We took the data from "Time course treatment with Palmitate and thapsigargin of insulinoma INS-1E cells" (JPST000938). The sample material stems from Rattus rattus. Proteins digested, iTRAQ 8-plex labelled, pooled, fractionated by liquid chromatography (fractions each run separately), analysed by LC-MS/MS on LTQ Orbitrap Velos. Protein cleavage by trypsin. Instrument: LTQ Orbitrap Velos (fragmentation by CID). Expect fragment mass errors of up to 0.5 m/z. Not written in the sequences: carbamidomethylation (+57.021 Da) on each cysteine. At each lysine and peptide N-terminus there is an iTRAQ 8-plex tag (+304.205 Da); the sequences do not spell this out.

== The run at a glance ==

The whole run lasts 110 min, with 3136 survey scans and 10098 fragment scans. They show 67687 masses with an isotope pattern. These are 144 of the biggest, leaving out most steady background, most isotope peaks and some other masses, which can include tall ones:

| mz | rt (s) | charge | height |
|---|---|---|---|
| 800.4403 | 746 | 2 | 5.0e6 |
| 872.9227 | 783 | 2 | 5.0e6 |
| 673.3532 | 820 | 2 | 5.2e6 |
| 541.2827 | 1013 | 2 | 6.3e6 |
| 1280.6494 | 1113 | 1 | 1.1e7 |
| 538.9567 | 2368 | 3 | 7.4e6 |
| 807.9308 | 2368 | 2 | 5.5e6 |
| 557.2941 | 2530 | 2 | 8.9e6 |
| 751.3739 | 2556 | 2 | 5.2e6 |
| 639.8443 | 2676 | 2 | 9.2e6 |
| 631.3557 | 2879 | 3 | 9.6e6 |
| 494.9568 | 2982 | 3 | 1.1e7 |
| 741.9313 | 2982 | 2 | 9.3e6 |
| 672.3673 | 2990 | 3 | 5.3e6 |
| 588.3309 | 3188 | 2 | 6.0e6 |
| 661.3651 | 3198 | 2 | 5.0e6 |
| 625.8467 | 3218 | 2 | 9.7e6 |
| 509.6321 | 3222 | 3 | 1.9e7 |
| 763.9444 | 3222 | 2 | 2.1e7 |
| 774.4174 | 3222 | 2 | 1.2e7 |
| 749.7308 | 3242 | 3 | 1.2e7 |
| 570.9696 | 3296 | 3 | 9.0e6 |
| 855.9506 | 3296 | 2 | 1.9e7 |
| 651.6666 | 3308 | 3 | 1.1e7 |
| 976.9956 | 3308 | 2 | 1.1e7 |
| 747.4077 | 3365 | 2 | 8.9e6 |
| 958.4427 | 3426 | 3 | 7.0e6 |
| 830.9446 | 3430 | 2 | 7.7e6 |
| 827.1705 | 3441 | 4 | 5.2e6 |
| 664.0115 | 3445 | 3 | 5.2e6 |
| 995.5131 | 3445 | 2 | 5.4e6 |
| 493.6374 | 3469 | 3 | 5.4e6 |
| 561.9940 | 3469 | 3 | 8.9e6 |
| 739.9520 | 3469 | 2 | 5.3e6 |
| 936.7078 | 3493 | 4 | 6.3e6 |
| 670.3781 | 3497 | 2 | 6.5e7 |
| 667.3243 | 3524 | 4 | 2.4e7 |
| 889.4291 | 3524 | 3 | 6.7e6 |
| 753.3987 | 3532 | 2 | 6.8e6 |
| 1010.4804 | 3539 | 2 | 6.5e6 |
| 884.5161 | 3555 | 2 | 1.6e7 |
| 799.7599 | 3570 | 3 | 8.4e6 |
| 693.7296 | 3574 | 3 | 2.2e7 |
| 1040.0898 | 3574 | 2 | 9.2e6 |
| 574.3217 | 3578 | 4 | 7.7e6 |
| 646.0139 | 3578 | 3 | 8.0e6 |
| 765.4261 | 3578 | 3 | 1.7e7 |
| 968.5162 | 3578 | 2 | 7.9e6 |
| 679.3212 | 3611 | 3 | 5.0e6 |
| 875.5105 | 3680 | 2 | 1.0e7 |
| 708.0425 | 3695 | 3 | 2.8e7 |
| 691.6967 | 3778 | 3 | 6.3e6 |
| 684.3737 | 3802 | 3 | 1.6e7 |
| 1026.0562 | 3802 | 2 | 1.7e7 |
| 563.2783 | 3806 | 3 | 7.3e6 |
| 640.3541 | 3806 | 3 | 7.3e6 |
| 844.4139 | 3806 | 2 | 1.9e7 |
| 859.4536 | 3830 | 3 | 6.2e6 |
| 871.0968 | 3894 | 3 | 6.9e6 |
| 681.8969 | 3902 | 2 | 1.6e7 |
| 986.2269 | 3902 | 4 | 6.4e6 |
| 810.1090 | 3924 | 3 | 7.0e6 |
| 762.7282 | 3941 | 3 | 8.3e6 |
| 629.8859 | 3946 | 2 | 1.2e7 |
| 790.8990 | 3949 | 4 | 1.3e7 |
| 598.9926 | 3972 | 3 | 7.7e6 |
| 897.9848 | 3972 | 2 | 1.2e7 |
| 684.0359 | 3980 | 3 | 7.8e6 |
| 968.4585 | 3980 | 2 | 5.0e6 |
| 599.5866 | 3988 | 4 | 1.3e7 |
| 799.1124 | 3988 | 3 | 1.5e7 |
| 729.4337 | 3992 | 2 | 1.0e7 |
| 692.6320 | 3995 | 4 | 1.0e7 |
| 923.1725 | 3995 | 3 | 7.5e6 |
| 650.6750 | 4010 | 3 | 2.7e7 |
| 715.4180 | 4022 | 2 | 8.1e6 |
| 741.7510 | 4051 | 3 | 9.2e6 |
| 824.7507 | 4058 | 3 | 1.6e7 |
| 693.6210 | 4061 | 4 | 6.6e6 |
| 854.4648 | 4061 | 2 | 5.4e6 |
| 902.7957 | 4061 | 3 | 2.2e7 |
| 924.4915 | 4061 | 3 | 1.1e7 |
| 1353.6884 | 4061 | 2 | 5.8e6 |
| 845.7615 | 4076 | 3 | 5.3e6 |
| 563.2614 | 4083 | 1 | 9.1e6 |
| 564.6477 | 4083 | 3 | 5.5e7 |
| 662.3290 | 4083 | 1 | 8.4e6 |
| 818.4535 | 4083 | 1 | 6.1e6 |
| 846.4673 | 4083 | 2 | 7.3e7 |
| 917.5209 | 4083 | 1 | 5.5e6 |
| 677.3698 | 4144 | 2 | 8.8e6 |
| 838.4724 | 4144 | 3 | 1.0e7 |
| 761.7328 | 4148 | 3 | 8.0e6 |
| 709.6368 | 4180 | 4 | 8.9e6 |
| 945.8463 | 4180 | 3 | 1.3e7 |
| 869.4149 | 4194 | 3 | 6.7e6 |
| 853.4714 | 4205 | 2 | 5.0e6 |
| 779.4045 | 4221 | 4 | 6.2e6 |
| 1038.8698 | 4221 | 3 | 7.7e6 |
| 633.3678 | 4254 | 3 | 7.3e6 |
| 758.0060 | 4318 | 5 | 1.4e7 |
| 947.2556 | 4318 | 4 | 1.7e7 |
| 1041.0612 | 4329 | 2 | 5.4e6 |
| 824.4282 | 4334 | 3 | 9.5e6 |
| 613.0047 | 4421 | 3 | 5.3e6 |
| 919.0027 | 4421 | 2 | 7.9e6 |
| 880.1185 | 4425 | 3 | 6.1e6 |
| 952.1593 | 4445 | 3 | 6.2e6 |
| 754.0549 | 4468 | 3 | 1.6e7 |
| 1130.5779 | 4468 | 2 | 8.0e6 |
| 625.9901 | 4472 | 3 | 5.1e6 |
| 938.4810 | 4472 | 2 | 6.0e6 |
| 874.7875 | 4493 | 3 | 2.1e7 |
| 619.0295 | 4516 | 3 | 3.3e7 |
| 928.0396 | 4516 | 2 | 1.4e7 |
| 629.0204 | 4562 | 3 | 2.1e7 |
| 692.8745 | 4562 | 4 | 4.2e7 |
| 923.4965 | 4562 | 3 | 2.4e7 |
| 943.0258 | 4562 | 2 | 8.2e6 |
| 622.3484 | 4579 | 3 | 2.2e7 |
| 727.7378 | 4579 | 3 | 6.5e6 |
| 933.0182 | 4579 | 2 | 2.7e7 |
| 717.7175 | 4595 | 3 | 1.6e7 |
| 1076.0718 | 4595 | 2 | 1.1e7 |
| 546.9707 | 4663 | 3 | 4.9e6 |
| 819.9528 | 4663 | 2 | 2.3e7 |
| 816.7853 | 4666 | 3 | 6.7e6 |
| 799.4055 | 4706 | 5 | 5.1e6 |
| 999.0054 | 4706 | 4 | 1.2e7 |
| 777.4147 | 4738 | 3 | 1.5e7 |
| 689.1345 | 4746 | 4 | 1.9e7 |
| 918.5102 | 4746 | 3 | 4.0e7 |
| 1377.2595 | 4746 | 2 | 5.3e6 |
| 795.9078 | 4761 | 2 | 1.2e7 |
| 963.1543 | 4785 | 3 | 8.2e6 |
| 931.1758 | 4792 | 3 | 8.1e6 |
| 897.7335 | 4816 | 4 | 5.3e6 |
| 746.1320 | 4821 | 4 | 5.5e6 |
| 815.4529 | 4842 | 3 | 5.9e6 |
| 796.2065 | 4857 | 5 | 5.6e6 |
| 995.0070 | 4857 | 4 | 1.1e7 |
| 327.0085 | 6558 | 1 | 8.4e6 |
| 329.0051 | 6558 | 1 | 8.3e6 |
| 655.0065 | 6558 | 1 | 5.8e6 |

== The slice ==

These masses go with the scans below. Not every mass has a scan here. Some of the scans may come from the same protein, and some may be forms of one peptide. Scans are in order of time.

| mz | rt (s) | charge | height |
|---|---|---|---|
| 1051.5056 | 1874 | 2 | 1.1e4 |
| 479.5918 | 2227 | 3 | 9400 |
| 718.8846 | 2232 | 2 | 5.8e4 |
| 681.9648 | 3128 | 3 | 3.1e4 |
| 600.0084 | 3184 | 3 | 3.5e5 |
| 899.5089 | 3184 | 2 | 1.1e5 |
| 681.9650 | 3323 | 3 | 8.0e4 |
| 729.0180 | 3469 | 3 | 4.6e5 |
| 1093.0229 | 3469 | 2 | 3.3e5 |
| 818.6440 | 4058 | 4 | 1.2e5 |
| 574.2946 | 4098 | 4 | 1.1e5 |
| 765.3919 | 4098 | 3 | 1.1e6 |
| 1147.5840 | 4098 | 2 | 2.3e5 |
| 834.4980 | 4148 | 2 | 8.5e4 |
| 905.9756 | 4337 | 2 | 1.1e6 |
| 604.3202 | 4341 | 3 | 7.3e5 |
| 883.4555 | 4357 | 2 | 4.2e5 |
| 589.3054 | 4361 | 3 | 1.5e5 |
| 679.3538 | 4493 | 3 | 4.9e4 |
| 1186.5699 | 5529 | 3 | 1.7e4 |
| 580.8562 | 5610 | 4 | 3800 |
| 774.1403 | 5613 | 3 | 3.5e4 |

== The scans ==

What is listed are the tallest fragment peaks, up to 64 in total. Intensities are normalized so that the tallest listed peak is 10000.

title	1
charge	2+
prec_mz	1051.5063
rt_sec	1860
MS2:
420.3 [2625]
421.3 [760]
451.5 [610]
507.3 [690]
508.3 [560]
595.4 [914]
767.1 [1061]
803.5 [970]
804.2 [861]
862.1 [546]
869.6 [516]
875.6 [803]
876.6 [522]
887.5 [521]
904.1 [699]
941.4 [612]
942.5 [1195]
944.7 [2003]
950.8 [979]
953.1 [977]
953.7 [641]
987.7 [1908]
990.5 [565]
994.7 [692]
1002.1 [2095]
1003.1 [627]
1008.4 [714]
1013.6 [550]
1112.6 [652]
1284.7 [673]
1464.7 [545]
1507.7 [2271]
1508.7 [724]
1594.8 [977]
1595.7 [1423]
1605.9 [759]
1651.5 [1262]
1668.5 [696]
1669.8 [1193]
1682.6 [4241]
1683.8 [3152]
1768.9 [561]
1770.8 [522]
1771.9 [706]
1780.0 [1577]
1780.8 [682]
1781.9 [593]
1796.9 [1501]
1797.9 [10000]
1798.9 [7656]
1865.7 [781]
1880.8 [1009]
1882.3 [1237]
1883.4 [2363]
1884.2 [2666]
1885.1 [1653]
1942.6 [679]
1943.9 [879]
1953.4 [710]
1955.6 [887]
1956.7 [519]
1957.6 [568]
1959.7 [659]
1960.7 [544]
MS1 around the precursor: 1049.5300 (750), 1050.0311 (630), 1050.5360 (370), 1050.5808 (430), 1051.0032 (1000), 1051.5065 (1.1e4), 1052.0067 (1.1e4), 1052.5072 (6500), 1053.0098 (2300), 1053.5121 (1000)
Fragment matches:
mz,ion
420.3,b1
421.3,b1 M+1
507.3,b2
767.1,y4
953.1,y6
1595.7,y12
1651.5,b13
1682.6,y13
1683.8,y13 M+1
Match: DSSHSEDSEGTTNK
How sure: 0.90
Not ruled out: n/a
Source protein: Photoreceptor cilium actin regulator (Pcare, D3ZS67, Rattus norvegicus)

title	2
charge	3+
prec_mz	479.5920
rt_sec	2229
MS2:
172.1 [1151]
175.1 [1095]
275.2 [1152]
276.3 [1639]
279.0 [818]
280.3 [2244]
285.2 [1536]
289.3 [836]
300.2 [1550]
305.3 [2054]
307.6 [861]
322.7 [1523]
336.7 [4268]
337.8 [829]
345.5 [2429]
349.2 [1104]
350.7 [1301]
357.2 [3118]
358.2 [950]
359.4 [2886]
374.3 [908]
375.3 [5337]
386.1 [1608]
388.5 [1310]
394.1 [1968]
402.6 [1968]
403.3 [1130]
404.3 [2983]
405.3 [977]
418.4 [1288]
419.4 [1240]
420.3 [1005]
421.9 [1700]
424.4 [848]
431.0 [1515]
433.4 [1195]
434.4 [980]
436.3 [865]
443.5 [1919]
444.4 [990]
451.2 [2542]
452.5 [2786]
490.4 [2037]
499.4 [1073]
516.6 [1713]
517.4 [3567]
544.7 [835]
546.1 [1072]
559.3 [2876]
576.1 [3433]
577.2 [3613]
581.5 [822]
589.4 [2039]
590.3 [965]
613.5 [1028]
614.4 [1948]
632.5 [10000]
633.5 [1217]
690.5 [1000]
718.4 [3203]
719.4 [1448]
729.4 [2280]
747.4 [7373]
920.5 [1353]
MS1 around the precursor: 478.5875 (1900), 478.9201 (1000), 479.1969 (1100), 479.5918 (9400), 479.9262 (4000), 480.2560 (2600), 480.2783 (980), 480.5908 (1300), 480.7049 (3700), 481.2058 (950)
Fragment matches:
mz,ion
175.1,y1
276.3,y2
374.3,y6^2+
403.3,b5^2+
404.3,y3
405.3,y3 M+1
431.0,y7^2+
490.4,b2
517.4,y4 or b7^2+
581.5,b8^2+
690.5,b4
747.4,y6
920.5,b6
Match: GQSLDDLQTR
How sure: 0.99
Not ruled out: n/a
Source protein: Golgin A3 (Golga3, D3ZLD5, Rattus norvegicus)

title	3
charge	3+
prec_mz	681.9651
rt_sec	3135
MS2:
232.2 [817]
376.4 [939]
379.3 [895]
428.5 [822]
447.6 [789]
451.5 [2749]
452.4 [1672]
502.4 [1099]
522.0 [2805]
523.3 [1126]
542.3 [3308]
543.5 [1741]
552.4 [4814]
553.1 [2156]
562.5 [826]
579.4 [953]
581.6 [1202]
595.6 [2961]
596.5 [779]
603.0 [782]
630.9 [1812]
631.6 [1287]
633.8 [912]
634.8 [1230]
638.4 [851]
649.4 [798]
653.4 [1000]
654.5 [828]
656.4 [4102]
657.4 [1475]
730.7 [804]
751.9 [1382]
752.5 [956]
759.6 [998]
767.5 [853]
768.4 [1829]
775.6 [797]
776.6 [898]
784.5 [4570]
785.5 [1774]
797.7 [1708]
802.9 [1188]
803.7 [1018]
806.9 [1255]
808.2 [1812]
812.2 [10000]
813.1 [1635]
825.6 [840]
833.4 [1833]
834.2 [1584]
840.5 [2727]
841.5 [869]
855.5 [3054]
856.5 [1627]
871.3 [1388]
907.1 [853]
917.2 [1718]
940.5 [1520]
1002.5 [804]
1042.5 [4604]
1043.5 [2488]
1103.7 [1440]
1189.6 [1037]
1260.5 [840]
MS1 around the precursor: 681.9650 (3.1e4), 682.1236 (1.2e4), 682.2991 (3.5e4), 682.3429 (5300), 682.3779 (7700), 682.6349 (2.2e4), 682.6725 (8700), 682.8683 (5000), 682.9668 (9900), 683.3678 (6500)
Fragment matches:
mz,ion
232.2,y2
376.4,b1
379.3,y3
428.5,y7^2+
542.3,y4
595.6,b7^2+
630.9,b8^2+
656.4,y5
657.4,y5 M+1
751.9,b10^2+
767.5,y6-NH3
784.5,y6
785.5,y6 M+1
833.4,b11^2+
855.5,y7
907.1,b12^2+
1002.5,y8
1042.5,b6
1043.5,b6 M+1
1189.6,b7
Match: AM[+31.9898]DSDWFAQNYM[+15.9949]GR
How sure: 0.80
Not ruled out: AMDSDW[+31.9898]FAQNYM[+15.9949]GR (confidence 0.10); other (confidence 0.10)
The site of the modification is ambiguous.
Source protein: Trifunctional enzyme subunit beta, mitochondrial (Hadhb, Q60587, Rattus norvegicus)

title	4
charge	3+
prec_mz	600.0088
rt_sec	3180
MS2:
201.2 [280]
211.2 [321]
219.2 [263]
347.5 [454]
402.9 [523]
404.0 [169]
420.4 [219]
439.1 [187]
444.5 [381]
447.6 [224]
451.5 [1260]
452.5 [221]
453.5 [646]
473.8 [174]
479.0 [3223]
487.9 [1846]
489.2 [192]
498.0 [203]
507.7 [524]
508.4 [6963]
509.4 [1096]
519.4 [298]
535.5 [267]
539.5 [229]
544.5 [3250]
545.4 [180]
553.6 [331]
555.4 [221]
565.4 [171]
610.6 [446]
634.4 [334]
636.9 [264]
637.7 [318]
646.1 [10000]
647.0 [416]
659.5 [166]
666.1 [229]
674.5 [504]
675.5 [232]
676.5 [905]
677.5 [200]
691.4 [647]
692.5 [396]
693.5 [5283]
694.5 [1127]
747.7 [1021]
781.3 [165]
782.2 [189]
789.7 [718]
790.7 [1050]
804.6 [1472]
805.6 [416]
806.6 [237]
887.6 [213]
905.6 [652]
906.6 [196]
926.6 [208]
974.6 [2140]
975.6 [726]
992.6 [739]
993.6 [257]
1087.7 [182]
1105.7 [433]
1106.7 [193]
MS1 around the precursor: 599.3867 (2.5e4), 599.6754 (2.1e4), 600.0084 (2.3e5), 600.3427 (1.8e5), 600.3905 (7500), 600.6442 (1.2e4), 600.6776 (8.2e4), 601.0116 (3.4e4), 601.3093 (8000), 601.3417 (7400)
Fragment matches:
mz,ion
347.5,y4^2+
420.4,b1
447.6,y6^2+
451.5,y1
452.5,y1 M+1
453.5,b6^2+
487.9,b7-H2O^2+
498.0,y7^2+
508.4,y2
509.4,y2 M+1
519.4,b2
544.5,b8-H2O^2+
610.6,b9^2+
634.4,b3
636.9,b10-H2O^2+
646.1,b10^2+
676.5,y4-NH3
677.5,y4-NH3 M+1
691.4,b4
693.5,y4
694.5,y4 M+1
804.6,b5
805.6,b5 M+1
887.6,b6-H2O
905.6,b6
906.6,b6 M+1
974.6,b7-H2O
975.6,b7-H2O M+1
992.6,b7
993.6,b7 M+1
1105.7,b8
1106.7,b8 M+1
Match: DVDGLTSINAGK
How sure: 0.99
Not ruled out: n/a
Source protein: C-1-tetrahydrofolate synthase, cytoplasmic (Mthfd1, P27653, Rattus norvegicus)

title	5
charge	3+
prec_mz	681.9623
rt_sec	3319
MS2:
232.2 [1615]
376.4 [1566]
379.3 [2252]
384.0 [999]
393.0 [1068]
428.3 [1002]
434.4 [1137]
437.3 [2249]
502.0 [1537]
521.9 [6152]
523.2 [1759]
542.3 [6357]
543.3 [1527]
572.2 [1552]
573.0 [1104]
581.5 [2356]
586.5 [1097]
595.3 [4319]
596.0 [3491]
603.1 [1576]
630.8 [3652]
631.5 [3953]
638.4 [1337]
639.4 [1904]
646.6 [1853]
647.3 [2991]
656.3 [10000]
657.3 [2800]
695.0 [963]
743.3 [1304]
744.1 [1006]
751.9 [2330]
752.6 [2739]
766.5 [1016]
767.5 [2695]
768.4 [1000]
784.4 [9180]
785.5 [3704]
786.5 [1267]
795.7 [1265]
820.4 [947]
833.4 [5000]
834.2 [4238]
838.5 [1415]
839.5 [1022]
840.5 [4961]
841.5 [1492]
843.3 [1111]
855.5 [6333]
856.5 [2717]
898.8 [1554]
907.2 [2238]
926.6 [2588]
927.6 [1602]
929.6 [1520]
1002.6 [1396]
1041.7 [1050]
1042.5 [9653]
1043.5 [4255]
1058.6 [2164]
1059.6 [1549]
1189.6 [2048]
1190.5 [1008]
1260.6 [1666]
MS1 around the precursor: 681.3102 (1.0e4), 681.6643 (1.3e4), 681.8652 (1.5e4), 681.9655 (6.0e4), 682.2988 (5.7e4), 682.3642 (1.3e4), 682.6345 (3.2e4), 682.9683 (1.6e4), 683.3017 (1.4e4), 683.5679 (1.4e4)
Fragment matches:
mz,ion
232.2,y2
376.4,b1
379.3,y3
393.0,y6^2+
428.3,y7^2+
502.0,y8^2+
521.9,b6^2+
542.3,y4
543.3,y4 M+1
586.5,b7-H2O^2+ or y9-NH3^2+
630.8,b8^2+
656.3,y5
657.3,y5 M+1
695.0,b9^2+
751.9,b10^2+
784.4,y6
785.5,y6 M+1
833.4,b11^2+
838.5,b5-H2O or y7-NH3
855.5,y7
907.2,b12^2+
926.6,b13-H2O^2+
1002.6,y8
1042.5,b6
1043.5,b6 M+1
1189.6,b7
1190.5,b7 M+1
1260.6,b8
Match: AM[+31.9898]DSDWFAQNYM[+15.9949]GR
How sure: 0.75
Not ruled out: AMDSDW[+31.9898]FAQNYM[+15.9949]GR (confidence 0.10); other (confidence 0.15)
The site of the modification is ambiguous.
Source protein: Trifunctional enzyme subunit beta, mitochondrial (Hadhb, Q60587, Rattus norvegicus)

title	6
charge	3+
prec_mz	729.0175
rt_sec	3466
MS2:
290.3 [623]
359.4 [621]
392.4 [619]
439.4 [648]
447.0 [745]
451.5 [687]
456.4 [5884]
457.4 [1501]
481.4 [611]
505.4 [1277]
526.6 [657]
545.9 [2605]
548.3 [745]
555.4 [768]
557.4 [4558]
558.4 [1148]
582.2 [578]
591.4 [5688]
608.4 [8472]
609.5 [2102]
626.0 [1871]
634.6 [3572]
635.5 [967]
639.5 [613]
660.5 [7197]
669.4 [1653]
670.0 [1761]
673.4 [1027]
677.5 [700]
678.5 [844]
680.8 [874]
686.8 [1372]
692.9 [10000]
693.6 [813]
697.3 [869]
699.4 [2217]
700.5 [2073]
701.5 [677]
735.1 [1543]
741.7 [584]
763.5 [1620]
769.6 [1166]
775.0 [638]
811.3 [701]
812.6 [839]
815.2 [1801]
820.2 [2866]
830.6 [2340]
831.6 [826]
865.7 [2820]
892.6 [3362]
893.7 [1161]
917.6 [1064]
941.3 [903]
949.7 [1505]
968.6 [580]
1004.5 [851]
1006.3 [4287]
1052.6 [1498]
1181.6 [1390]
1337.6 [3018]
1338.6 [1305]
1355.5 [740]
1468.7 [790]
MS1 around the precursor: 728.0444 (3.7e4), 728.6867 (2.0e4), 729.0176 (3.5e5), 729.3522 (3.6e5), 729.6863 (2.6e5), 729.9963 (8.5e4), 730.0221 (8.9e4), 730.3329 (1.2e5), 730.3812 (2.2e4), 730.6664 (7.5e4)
Fragment matches:
mz,ion
359.4,y3
392.4,b1
439.4,y4-NH3
456.4,y4
457.4,y4 M+1
505.4,b2
557.4,y5
558.4,y5 M+1
591.4,b7^2+
626.0,b8-H2O^2+
634.6,b3 or b8^2+
669.4,b9-H2O^2+
678.5,b9^2+
699.4,y6-H2O
735.1,b10^2+
763.5,b4
812.6,y7-H2O
815.2,b11^2+
830.6,y7
831.6,y7 M+1
865.7,b12^2+
892.6,b5
893.7,b5 M+1
917.6,y8
949.7,b14^2+
1004.5,y9
1006.3,b15^2+
1052.6,b6
1181.6,b7
1355.5,b9
1468.7,b10
Match: SLEEECESSLCTPALR
How sure: 0.99
Not ruled out: n/a
Source protein: Protein phosphatase 1 regulatory subunit 21 (Ppp1r21, F1LYZ8, Rattus norvegicus)

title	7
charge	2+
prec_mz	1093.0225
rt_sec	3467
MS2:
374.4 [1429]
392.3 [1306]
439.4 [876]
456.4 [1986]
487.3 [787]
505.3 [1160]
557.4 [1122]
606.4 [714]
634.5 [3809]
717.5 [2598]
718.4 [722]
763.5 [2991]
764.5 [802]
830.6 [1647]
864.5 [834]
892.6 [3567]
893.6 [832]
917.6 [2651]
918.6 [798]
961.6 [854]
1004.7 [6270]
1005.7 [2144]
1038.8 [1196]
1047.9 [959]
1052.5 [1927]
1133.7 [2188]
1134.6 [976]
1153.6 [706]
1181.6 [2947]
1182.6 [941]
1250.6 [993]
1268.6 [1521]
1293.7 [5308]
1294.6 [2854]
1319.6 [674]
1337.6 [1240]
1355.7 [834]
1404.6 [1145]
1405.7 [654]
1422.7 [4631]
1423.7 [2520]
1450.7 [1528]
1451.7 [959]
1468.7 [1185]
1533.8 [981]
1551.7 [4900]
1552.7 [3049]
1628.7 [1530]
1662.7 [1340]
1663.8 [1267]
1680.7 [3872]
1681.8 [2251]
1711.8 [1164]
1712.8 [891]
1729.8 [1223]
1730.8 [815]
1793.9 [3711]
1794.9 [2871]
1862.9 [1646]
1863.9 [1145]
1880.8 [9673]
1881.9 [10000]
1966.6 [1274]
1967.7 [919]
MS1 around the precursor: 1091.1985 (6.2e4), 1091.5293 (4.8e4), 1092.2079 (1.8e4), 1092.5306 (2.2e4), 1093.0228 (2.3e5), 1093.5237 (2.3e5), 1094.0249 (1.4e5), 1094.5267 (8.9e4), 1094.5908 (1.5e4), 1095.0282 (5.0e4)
The same neutral mass as scan 6, in a different charge state and at about the same time. Recurring here: scan 6's b7, b9, b10, y4, y5, y7, y8 and y9.
Fragment matches:
mz,ion
392.3,b1
439.4,y4-NH3
456.4,y4
487.3,b2-H2O
505.3,b2
557.4,y5
606.4,a3
634.5,b3
717.5,y6
718.4,y6 M+1
763.5,b4
764.5,b4 M+1
830.6,y7
864.5,a5
892.6,b5
893.6,b5 M+1
917.6,y8
918.6,y8 M+1
1004.7,y9
1005.7,y9 M+1
1052.5,b6
1133.7,y10
1134.6,y10 M+1
1153.6,a7
1181.6,b7
1182.6,b7 M+1
1250.6,b8-H2O
1268.6,b8
1293.7,y11
1294.6,y11 M+1
1337.6,b9-H2O
1355.7,b9
1404.6,y12-H2O
1422.7,y12
1423.7,y12 M+1
1450.7,b10-H2O
1451.7,b10-H2O M+1
1468.7,b10
1533.8,y13-H2O
1551.7,y13
1552.7,y13 M+1
1628.7,b11
1662.7,y14-H2O
1680.7,y14
1681.8,y14 M+1
1711.8,b12-H2O
1712.8,b12-H2O M+1
1729.8,b12
1730.8,b12 M+1
1793.9,y15
1794.9,y15 M+1
Match: SLEEECESSLCTPALR
How sure: 0.99
Not ruled out: n/a
Source protein: Protein phosphatase 1 regulatory subunit 21 (Ppp1r21, F1LYZ8, Rattus norvegicus)

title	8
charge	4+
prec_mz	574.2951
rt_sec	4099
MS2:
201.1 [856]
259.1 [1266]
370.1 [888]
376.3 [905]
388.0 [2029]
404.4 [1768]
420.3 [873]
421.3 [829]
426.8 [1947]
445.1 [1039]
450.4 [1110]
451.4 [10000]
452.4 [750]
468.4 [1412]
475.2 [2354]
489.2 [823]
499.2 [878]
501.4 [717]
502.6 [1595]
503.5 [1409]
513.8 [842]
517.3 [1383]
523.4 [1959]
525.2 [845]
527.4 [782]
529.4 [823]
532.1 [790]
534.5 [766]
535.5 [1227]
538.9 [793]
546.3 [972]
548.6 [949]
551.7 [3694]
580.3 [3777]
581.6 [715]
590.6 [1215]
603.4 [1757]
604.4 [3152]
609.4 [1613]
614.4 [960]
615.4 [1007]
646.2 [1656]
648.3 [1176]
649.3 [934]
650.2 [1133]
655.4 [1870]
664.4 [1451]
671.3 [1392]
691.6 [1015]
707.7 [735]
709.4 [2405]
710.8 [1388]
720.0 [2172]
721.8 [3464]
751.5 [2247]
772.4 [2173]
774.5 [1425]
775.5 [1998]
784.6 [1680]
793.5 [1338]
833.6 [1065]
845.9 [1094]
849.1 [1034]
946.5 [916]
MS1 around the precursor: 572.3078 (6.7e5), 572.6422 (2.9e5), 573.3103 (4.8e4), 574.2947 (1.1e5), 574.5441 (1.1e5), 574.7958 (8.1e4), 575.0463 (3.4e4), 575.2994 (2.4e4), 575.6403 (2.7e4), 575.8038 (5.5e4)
Fragment matches:
mz,ion
376.3,a1
404.4,b1
451.4,y1
452.4,y1 M+1
534.5,b7^2+
580.3,y2
604.4,b3
614.4,y7^2+
664.4,b9^2+
671.3,y8^2+
709.4,y3
720.0,b10-H2O^2+
721.8,y9^2+
751.5,b4
772.4,y10^2+
784.6,b11-H2O^2+
793.5,b11^2+
845.9,y11^2+
849.1,b12-H2O^2+
Match: VAEFTTNLM[+15.9949]EEEEK
How sure: 0.99
Not ruled out: n/a
Source protein: a variant or close relative of Myosin-9 (Myh9, Q62812, Rattus norvegicus)

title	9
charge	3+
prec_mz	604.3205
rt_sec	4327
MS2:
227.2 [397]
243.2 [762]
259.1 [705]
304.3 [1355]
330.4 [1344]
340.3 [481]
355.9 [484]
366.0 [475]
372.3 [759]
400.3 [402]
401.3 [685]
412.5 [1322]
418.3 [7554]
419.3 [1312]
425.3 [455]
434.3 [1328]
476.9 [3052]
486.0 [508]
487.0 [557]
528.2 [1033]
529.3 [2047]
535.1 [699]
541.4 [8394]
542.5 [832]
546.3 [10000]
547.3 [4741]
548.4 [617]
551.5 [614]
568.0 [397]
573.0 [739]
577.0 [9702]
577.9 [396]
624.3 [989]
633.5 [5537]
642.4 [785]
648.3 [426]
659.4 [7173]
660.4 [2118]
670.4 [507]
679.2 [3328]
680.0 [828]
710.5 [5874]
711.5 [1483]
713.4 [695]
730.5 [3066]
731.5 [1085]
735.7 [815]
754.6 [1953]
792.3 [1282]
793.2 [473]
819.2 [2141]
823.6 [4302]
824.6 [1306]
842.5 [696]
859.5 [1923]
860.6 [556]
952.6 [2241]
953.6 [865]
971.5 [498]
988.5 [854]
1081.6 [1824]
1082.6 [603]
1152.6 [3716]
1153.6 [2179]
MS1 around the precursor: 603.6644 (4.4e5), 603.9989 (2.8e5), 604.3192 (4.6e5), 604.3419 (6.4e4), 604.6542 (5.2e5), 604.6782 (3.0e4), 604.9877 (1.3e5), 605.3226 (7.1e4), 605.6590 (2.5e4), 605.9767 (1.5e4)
Fragment matches:
mz,ion
304.3,y2
330.4,y5^2+
366.0,y6^2+
400.3,y3-H2O
401.3,y3-NH3
412.5,b4^2+
418.3,y3
419.3,y3 M+1
434.3,b1
476.9,b5^2+
486.0,y8-H2O^2+
529.3,y4-NH3
541.4,b6^2+
546.3,y4
551.5,y9^2+
568.0,b7-H2O^2+
577.0,b7^2+
633.5,b8^2+
642.4,y5-NH3
659.4,y5
660.4,y5 M+1
710.5,b3
711.5,b3 M+1
713.4,y6-NH3
730.5,y6
731.5,y6 M+1
754.6,b10^2+
819.2,b11^2+
823.6,b4
824.6,b4 M+1
842.5,y7-NH3
859.5,y7
860.6,y7 M+1
952.6,b5
953.6,b5 M+1
971.5,y8-NH3
988.5,y8
1081.6,b6
1082.6,b6 M+1
1152.6,b7
1153.6,b7 M+1
Match: ELYLEEALQNER
How sure: 0.99
Not ruled out: n/a
Source protein: Ethylmalonyl-CoA decarboxylase (Echdc1, Q6AYG5, Rattus norvegicus)

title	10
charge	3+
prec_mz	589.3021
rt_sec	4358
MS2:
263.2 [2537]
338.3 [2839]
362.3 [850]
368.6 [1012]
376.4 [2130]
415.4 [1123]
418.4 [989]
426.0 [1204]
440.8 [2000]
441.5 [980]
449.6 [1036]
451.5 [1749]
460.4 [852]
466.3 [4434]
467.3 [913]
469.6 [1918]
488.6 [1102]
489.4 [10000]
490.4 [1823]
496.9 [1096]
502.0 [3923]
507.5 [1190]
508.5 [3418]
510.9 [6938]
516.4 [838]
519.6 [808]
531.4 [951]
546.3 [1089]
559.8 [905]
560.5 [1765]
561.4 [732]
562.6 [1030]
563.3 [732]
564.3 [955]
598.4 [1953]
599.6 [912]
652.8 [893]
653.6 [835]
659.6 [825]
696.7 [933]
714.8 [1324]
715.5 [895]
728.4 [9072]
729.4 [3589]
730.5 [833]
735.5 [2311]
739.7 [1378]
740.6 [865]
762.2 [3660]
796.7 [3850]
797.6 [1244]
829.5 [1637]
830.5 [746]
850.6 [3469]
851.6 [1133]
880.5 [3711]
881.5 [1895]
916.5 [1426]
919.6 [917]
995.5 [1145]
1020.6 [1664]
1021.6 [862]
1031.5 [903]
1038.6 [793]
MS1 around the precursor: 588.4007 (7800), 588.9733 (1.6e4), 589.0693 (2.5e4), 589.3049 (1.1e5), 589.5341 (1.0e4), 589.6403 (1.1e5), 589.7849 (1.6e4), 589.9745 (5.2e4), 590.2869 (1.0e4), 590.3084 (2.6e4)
Fragment matches:
mz,ion
338.3,y2
376.4,b1
415.4,y6^2+
466.3,y3
467.3,y3 M+1
469.6,b6^2+
489.4,b2
490.4,b2 M+1
510.9,b7-H2O^2+
516.4,y8^2+
560.5,a3
563.3,y4-H2O
564.3,y4-NH3
728.4,y5
729.4,y5 M+1
735.5,b4
796.7,b11^2+
829.5,y6
830.5,y6 M+1
850.6,b5
851.6,b5 M+1
916.5,y7
919.6,b6-H2O
1020.6,b7-H2O
1021.6,b7-H2O M+1
1031.5,y8
1038.6,b7
Match: ALVFDSTFDQYR
How sure: 0.90
Not ruled out: n/a
Source protein: Similar to expressed sequence AA407526 isoform a (Predicted) (Guf1, A6JD91, Rattus norvegicus)

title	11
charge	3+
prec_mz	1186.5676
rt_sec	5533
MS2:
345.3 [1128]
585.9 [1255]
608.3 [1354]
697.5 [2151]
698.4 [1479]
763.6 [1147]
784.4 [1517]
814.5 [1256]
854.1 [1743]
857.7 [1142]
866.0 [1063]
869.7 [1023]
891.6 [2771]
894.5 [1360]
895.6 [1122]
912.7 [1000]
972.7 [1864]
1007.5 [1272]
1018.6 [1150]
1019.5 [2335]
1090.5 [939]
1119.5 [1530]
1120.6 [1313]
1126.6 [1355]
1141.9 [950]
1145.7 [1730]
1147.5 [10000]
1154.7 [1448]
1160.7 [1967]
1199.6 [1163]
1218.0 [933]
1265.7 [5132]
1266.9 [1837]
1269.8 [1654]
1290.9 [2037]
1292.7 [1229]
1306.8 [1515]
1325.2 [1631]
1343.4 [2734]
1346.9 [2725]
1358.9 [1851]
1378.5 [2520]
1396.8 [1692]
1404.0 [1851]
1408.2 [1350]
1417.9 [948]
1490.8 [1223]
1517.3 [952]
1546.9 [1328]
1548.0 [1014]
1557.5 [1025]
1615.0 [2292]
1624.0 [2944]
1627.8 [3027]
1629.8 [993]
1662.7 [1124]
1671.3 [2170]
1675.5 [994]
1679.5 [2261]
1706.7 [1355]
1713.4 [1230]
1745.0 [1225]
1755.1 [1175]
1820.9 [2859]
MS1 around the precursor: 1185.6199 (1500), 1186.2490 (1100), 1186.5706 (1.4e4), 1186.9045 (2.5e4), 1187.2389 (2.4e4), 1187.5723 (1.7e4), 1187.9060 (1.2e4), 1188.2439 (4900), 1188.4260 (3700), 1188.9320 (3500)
Fragment matches:
mz,ion
857.7,b4
1019.5,y8
1090.5,b17^2+
1147.5,b18^2+
1199.6,b8
1265.7,y10
1266.9,y10 M+1
1346.9,b9
1417.9,b10
1546.9,b11
1548.0,b11 M+1
1627.8,b26^2+
Match: LYYIGGEVFAECLSDSAIFVQSP[+15.9949]NCNQR
How sure: 0.35
Not ruled out: other (confidence 0.65)
Source protein: Mothers against decapentaplegic homolog 3 (Smad3, P84025, Rattus norvegicus) (or a close relative), if the peptide is right

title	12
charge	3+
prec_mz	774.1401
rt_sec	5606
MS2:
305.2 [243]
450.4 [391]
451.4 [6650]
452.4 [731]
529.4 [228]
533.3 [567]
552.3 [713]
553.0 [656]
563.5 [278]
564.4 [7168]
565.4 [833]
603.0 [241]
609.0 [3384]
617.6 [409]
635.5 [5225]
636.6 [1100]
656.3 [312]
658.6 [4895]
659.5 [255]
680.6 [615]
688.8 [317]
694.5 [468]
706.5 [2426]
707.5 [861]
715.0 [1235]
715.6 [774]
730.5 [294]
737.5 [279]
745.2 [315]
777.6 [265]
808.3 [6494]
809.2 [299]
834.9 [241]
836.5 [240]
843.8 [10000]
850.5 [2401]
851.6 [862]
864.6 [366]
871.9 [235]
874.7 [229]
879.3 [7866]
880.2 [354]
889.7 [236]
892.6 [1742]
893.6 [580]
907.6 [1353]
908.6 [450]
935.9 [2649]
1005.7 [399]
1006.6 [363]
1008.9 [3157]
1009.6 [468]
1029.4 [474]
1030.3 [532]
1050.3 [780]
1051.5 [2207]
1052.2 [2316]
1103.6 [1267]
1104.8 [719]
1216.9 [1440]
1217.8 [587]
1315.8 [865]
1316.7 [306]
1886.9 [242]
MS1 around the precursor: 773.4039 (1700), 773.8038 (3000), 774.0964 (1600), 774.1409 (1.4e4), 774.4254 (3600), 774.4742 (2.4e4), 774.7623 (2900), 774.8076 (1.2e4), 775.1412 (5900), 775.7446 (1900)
Fragment matches:
mz,ion
451.4,y1
452.4,y1 M+1
533.3,b2
552.3,b8^2+
564.4,y2
565.4,y2 M+1
609.0,b9^2+
617.6,y3-H2O
635.5,y3
636.6,y3 M+1
658.6,b10^2+
680.6,b3
706.5,y4
715.0,b11^2+
737.5,b4
777.6,y5
808.3,b13^2+
843.8,b14^2+
850.5,b5
851.6,b5 M+1
874.7,y6-H2O
879.3,b15^2+
892.6,y6
893.6,y6 M+1
907.6,b6
908.6,b6 M+1
935.9,b16^2+
1005.7,y7
1103.6,b8
1216.9,b9
1315.8,b10
1316.7,b10 M+1
Match: DIFGLGPVLVLDAAALK
How sure: 0.99
Not ruled out: n/a
Source protein: Interferon-related developmental regulator 2 (Ifrd2, Q0ZFS6, Rattus norvegicus)

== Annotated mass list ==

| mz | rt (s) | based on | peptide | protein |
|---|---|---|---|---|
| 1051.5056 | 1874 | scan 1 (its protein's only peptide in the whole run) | DSSHSEDSEGTTNK | Pcare (rests on one peptide) |
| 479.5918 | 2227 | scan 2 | GQSLDDLQTR | Golga3 |
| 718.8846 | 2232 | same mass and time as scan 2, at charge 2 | GQSLDDLQTR | Golga3 |
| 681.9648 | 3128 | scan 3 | AM[+31.9898]DSDWFAQNYM[+15.9949]GR (site uncertain) | Hadhb |
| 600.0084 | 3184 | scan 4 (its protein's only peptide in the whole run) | DVDGLTSINAGK | Mthfd1 (rests on one peptide) |
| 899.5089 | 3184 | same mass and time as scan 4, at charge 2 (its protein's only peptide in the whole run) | DVDGLTSINAGK | Mthfd1 (rests on one peptide) |
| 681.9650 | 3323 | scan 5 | AM[+31.9898]DSDWFAQNYM[+15.9949]GR (site uncertain) | Hadhb |
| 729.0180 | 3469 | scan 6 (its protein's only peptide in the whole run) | SLEEECESSLCTPALR | Ppp1r21 (rests on one peptide) |
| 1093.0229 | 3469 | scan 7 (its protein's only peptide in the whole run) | SLEEECESSLCTPALR | Ppp1r21 (rests on one peptide) |
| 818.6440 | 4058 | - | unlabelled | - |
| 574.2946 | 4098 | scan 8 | VAEFTTNLM[+15.9949]EEEEK | a variant or close relative of Myh9 |
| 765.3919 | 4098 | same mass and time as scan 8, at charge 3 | VAEFTTNLM[+15.9949]EEEEK | a variant or close relative of Myh9 |
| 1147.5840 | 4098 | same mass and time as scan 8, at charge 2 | VAEFTTNLM[+15.9949]EEEEK | a variant or close relative of Myh9 |
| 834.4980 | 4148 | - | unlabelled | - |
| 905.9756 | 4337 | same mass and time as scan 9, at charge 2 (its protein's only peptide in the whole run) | ELYLEEALQNER | Echdc1 (rests on one peptide) |
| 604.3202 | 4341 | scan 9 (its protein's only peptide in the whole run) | ELYLEEALQNER | Echdc1 (rests on one peptide) |
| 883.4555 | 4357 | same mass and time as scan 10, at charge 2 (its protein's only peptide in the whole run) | ALVFDSTFDQYR | Guf1 (rests on one peptide) |
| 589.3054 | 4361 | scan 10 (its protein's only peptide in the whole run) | ALVFDSTFDQYR | Guf1 (rests on one peptide) |
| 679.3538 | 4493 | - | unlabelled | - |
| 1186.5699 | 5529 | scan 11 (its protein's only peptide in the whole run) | LYYIGGEVFAECLSDSAIFVQSP[+15.9949]NCNQR (only a guess) | Smad3 (or a close relative), if the peptide is right (rests on one peptide) |
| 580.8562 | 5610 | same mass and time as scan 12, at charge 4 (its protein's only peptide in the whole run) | DIFGLGPVLVLDAAALK | Ifrd2 (rests on one peptide) |
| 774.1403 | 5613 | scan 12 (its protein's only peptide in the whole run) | DIFGLGPVLVLDAAALK | Ifrd2 (rests on one peptide) |